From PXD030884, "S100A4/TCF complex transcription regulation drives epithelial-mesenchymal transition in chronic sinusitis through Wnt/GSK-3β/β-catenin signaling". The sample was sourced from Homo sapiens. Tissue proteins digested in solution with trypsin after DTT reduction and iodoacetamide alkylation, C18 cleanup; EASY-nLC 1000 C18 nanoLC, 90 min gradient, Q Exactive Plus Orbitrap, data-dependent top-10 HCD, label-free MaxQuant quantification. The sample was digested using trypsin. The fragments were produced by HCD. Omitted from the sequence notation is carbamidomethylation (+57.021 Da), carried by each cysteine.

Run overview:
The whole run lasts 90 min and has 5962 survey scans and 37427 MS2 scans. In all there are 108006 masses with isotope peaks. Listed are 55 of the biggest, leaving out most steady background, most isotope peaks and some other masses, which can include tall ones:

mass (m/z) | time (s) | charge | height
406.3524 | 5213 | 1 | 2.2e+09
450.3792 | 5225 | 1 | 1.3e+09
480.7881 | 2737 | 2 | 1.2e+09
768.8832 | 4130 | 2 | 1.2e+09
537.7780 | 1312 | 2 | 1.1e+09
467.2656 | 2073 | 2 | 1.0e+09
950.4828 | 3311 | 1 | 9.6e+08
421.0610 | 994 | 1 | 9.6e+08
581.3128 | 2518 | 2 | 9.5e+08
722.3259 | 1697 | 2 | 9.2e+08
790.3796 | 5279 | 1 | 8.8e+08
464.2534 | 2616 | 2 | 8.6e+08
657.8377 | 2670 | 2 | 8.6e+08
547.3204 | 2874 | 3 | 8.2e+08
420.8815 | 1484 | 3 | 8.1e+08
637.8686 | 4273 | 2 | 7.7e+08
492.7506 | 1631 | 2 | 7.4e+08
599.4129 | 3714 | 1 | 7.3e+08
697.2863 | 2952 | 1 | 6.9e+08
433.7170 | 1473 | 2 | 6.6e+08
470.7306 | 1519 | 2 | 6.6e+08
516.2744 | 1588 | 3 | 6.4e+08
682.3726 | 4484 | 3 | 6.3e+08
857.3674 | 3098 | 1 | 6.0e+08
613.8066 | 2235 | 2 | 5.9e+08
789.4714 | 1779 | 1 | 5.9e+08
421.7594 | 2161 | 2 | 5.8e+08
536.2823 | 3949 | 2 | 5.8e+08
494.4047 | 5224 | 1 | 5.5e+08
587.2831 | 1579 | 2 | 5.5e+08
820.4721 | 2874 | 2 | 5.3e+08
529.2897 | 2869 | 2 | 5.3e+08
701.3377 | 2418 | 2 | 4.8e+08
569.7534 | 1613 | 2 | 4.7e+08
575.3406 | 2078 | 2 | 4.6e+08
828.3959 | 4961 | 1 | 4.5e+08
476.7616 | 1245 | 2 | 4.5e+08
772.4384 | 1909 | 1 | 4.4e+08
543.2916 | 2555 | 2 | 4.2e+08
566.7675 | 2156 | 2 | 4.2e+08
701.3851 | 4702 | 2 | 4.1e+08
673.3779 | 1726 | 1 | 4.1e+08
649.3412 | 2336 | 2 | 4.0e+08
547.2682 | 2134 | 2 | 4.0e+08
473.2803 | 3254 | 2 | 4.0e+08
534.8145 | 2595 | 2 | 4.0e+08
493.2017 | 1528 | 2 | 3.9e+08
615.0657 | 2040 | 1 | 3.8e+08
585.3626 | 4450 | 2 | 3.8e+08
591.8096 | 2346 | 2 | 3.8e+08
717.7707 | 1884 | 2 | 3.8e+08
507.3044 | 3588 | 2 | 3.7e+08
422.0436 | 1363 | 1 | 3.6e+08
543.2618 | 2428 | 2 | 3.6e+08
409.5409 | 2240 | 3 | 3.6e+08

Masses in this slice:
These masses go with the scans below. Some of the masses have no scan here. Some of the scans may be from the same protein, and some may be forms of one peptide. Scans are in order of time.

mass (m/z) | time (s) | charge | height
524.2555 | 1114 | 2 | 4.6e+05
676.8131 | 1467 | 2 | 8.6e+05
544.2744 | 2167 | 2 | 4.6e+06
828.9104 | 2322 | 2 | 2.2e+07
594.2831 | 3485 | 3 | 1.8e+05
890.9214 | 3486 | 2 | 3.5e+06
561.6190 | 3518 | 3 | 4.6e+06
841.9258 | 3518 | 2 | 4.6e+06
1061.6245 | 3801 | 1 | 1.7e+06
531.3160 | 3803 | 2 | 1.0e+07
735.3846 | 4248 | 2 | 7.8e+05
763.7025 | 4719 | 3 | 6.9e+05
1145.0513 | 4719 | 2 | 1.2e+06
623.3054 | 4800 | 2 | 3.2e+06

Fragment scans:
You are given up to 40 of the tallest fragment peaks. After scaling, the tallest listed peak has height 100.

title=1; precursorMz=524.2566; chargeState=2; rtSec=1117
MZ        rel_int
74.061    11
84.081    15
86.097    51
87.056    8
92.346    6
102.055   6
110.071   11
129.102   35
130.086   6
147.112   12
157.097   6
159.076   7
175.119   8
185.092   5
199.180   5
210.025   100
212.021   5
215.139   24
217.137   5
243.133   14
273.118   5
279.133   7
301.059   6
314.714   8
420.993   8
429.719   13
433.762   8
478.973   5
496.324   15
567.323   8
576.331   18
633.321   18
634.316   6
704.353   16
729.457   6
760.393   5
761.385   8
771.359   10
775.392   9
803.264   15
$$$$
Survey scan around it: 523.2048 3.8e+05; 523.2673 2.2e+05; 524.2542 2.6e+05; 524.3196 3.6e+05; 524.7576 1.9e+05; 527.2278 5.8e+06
Candidate sequences:
1. TGNAATEEVR, probability 0.90
Peak labels: 175.119 [y1], 633.321 [y5], 704.353 [y6], 775.392 [y7], 159.076 [b2], 273.118 [b3], 74.061 [a1], 87.056 [imm. N], 102.055 [imm. E]

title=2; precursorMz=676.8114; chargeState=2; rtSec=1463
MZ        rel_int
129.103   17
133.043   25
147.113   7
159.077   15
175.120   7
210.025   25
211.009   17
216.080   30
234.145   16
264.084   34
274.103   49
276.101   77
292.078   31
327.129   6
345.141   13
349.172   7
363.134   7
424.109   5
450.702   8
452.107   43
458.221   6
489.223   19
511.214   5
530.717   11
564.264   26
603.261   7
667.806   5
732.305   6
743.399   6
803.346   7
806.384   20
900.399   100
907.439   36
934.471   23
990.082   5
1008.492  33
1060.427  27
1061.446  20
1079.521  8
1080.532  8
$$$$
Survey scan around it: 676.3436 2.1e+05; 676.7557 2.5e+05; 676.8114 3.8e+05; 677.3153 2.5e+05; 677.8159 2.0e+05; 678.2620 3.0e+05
Candidate sequences:
1. TGDATTELSQDSK, probability 0.99
Peak labels: 147.113 [y1], 234.145 [y2], 349.172 [y3], 564.264 [y5], 806.384 [y7], 907.439 [y8], 1008.492 [y9], 1079.521 [y10], 159.077 [b2], 274.103 [b3], 345.141 [b4], 129.103 [y1-H2O], 327.129 [b4-H2O], 667.806 [precursor-H2O 2+], 1080.532 [y10 13C]

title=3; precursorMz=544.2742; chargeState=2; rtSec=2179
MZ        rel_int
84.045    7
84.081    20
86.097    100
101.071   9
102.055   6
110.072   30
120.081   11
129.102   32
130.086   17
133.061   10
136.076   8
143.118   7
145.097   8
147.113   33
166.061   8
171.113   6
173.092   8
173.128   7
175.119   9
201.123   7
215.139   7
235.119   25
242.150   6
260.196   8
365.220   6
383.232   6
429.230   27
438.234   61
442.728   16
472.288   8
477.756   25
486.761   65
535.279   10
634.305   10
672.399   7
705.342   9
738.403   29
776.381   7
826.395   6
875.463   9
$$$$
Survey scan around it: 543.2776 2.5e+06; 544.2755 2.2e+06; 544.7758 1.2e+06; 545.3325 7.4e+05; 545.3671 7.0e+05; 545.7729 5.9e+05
Candidate sequences:
1. DPHTEFTLK, probability 0.99
Peak labels: 147.113 [y1], 260.196 [y2], 738.403 [y6], 875.463 [y7], 438.234 [y7 2+], 486.761 [y8 2+], 129.102 [y1-H2O], 130.086 [y1-NH3], 429.230 [y7-H2O 2+], 477.756 [y8-H2O 2+], 215.139 [int. TL], 235.119 [int. PH], 84.045 [imm. E-H2O], 84.081 [imm. K-NH3], 86.097 [imm. L/I], 102.055 [imm. E], 110.072 [imm. H], 120.081 [imm. F]

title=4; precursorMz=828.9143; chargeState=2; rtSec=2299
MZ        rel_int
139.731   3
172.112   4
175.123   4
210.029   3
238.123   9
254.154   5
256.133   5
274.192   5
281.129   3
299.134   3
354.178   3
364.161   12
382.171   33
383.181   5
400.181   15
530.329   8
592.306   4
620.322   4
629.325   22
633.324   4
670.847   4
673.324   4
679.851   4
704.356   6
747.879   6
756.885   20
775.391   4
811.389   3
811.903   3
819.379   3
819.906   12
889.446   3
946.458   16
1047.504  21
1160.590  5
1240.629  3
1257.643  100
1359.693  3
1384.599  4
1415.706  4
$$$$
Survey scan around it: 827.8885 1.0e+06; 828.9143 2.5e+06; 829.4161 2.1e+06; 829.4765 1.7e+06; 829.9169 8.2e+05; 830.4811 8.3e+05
Compared with scan 1, the neutral mass is about 609.32 Da heavier. Recurring here: scan 1's y5, y6 and y7.
Candidate sequences:
1. SGPGTPLTGNAATEEVR, probability 0.99
Peak labels: 633.324 [y5], 704.356 [y6], 775.391 [y7], 889.446 [y8], 946.458 [y9], 1047.504 [y10], 1160.590 [y11], 1257.643 [y12], 629.325 [y12 2+], 679.851 [y13 2+], 1415.706 [y14], 756.885 [y15 2+], 299.134 [b4], 400.181 [b5], 620.322 [y12-H2O 2+], 670.847 [y13-H2O 2+], 747.879 [y15-H2O 2+], 382.171 [b5-H2O], 592.306 [b7-H2O], 819.906 [precursor-H2O 2+]

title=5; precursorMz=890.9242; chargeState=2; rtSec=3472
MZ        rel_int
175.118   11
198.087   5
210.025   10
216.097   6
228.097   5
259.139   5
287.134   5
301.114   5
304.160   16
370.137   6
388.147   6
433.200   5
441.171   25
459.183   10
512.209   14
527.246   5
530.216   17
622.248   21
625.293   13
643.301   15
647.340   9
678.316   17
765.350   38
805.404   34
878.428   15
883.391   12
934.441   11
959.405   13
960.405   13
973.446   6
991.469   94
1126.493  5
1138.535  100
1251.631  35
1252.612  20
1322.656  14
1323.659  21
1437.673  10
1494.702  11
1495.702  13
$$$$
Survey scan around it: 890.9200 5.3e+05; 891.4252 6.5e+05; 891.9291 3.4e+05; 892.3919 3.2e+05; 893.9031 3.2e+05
Candidate sequences:
1. ASGAGDALFGEGTTLEER, probability 0.99
Peak labels: 175.118 [y1], 304.160 [y2], 433.200 [y3], 647.340 [y5], 805.404 [y7], 934.441 [y8], 991.469 [y9], 1138.535 [y10], 1251.631 [y11], 1322.656 [y12], 1437.673 [y13], 1494.702 [y14], 216.097 [b3], 287.134 [b4], 459.183 [b6], 530.216 [b7], 643.301 [b8], 973.446 [y9-H2O], 198.087 [b3-H2O], 441.171 [b6-H2O], 512.209 [b7-H2O], 625.293 [b8-H2O], 259.139 [a4], 301.114 [int. GAGD], 1323.659 [y12 13C], 1495.702 [y14 13C]

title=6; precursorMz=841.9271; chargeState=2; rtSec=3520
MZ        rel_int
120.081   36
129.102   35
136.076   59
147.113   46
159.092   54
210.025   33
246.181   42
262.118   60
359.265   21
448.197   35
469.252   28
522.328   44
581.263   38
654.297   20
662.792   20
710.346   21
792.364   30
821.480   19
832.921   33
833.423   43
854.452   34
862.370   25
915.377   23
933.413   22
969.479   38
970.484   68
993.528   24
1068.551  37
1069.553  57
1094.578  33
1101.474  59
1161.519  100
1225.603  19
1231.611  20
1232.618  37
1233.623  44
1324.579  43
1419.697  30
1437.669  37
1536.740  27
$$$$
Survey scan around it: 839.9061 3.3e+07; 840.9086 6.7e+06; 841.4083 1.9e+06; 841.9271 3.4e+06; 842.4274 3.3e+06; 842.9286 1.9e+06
Candidate sequences:
1. KGGNTMTGDAIDYLVK, probability 0.99
Peak labels: 147.113 [y1], 246.181 [y2], 359.265 [y3], 522.328 [y4], 821.480 [y7], 993.528 [y9], 1094.578 [y10], 1225.603 [y11], 862.370 [b9], 933.413 [b10], 1161.519 [b12], 581.263 [b12 2+], 1324.579 [b13], 662.792 [b13 2+], 1437.669 [b14], 1536.740 [b15], 129.102 [y1-H2O], 832.921 [precursor-H2O 2+], 833.423 [precursor-NH3 2+], 136.076 [imm. Y]

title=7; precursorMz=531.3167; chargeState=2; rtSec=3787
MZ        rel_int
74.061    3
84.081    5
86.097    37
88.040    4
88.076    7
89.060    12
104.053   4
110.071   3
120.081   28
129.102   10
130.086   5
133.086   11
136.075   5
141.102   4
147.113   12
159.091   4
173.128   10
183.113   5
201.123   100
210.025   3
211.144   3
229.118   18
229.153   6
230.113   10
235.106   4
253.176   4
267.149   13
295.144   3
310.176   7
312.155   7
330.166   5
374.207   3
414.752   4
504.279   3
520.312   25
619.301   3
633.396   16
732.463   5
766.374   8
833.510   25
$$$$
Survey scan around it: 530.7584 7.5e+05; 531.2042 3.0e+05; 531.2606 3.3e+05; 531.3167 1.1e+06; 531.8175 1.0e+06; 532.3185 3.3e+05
Candidate sequences:
1. DITVLPIYK, probability 0.99
Peak labels: 147.113 [y1], 310.176 [y2], 520.312 [y4], 633.396 [y5], 732.463 [y6], 833.510 [y7], 229.118 [b2], 330.166 [b3], 129.102 [y1-H2O], 130.086 [y1-NH3], 312.155 [b3-H2O], 88.040 [a1], 201.123 [a2], 211.144 [int. LP], 374.207 [int. PIY], 74.061 [imm. T], 84.081 [imm. K-NH3], 86.097 [imm. L/I], 136.075 [imm. Y]

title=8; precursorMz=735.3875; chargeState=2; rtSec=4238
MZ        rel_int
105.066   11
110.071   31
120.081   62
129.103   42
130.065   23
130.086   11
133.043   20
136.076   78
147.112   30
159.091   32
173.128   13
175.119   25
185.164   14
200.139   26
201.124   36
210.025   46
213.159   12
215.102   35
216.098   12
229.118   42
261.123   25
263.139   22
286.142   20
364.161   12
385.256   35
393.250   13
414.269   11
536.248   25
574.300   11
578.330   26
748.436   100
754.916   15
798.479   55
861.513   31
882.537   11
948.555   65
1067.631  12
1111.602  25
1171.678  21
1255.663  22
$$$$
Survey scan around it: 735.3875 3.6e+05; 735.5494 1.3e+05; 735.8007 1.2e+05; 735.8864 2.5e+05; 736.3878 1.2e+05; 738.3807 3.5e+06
Candidate sequences:
1. VDGSYSIGIANFVK, probability 0.99
Peak labels: 147.112 [y1], 393.250 [y3], 578.330 [y5], 748.436 [y7], 861.513 [y8], 948.555 [y9], 1111.602 [y10], 1255.663 [y12], 215.102 [b2], 129.103 [y1-H2O], 130.086 [y1-NH3], 173.128 [int. SI-CO], 201.124 [int. SI], 120.081 [imm. F], 136.076 [imm. Y]

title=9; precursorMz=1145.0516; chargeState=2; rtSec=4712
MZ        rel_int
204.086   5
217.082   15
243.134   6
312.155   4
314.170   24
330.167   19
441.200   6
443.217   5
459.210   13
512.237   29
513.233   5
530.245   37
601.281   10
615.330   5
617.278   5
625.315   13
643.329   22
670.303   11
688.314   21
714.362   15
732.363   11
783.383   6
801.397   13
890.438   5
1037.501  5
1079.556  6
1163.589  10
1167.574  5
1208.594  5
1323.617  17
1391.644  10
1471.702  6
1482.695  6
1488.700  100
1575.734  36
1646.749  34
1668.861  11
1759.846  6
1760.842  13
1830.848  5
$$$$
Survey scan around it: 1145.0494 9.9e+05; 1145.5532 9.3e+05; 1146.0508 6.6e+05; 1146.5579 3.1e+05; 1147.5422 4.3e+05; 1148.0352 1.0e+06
Candidate sequences:
1. SELEAIASPPAETHVFTVEDF, probability 0.90
Peak labels: 1391.644 [y12], 1488.700 [y13], 1575.734 [y14], 1646.749 [y15], 1759.846 [y16], 217.082 [b2], 330.167 [b3], 459.210 [b4], 530.245 [b5], 643.329 [b6], 714.362 [b7], 801.397 [b8], 312.155 [b3-H2O], 441.200 [b4-H2O], 512.237 [b5-H2O], 625.315 [b6-H2O], 783.383 [b8-H2O], 615.330 [a6], 243.134 [int. EL], 314.170 [int. LEA]

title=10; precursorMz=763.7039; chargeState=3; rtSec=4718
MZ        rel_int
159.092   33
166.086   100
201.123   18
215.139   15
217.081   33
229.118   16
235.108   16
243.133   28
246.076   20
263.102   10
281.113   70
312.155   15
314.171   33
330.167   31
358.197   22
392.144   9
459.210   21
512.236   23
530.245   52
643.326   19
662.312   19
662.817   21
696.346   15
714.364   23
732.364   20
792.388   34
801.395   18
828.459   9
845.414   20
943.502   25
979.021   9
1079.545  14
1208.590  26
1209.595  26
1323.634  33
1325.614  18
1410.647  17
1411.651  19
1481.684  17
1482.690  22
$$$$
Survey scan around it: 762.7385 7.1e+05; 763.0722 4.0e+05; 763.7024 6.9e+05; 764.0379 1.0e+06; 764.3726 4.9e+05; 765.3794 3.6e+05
Same neutral mass as scan 9, at another charge and at about the same time. Shared peaks include scan 9's b2, b3, b4, b5, b6, b7 and b8.
Candidate sequences:
1. SELEAIASPPAETHVFTVEDF, probability 0.90
Peak labels: 166.086 [y1], 281.113 [y2], 217.081 [b2], 330.167 [b3], 459.210 [b4], 530.245 [b5], 643.326 [b6], 714.364 [b7], 801.395 [b8], 263.102 [y2-H2O], 392.144 [y3-H2O], 312.155 [b3-H2O], 512.236 [b5-H2O], 696.346 [b7-H2O], 201.123 [int. TV], 215.139 [int. EL-CO], 229.118 [int. VE], 243.133 [int. EL], 314.171 [int. LEA]

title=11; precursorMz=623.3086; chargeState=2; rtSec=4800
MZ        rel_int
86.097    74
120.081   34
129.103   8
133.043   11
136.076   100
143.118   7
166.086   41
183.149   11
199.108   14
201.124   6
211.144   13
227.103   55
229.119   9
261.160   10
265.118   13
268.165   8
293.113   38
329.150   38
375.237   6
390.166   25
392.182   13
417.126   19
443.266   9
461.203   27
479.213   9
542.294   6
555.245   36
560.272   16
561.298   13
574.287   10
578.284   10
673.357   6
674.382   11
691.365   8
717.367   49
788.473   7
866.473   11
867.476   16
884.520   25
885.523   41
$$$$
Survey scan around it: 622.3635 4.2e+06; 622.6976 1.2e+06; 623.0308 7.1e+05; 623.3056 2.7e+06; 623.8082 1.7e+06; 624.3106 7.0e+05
Candidate sequences:
1. YEVSVIPEYF, probability 0.99
Peak labels: 166.086 [y1], 329.150 [y2], 555.245 [y4], 293.113 [b2], 392.182 [b3], 479.213 [b4], 578.284 [b5], 691.365 [b6], 461.203 [b4-H2O], 560.272 [b5-H2O], 673.357 [b6-H2O], 265.118 [a2], 183.149 [int. IP-CO], 199.108 [int. PE-CO], 201.124 [int. EV-CO], 211.144 [int. IP], 227.103 [int. PE], 229.119 [int. EV], 390.166 [int. PEY], 86.097 [imm. L/I], 120.081 [imm. F], 136.076 [imm. Y]

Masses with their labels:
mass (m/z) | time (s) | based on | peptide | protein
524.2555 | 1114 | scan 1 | TGNAATEEVR | COL12A1
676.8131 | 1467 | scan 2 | TGDATTELSQDSK | COL12A1
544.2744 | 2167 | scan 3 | DPHTEFTLK | COL12A1
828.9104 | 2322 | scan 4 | SGPGTPLTGNAATEEVR | COL12A1
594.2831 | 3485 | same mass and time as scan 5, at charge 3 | ASGAGDALFGEGTTLEER | COL12A1
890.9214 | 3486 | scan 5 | ASGAGDALFGEGTTLEER | COL12A1
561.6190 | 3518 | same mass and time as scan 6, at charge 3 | KGGNTMTGDAIDYLVK | COL12A1
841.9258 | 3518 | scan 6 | KGGNTMTGDAIDYLVK | COL12A1
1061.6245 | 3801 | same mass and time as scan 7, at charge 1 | DITVLPIYK | COL12A1
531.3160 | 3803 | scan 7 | DITVLPIYK | COL12A1
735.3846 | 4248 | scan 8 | VDGSYSIGIANFVK | COL12A1
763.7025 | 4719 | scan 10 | SELEAIASPPAETHVFTVEDF | COL12A1
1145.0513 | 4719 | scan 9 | SELEAIASPPAETHVFTVEDF | COL12A1
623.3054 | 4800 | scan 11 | YEVSVIPEYF | COL12A1

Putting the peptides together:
- Scans 1, 2, 3, 4, 5, 6, 7, 8, 9, 10 and 11: 10 peptides of Collagen alpha-1(XII) chain (COL12A1, Q99715). These scans cover residues 213-228, 445-458, 487-495, 582-602, 788-814, 888-905, 988-1000 and 1062-1070 of its 3063 residues.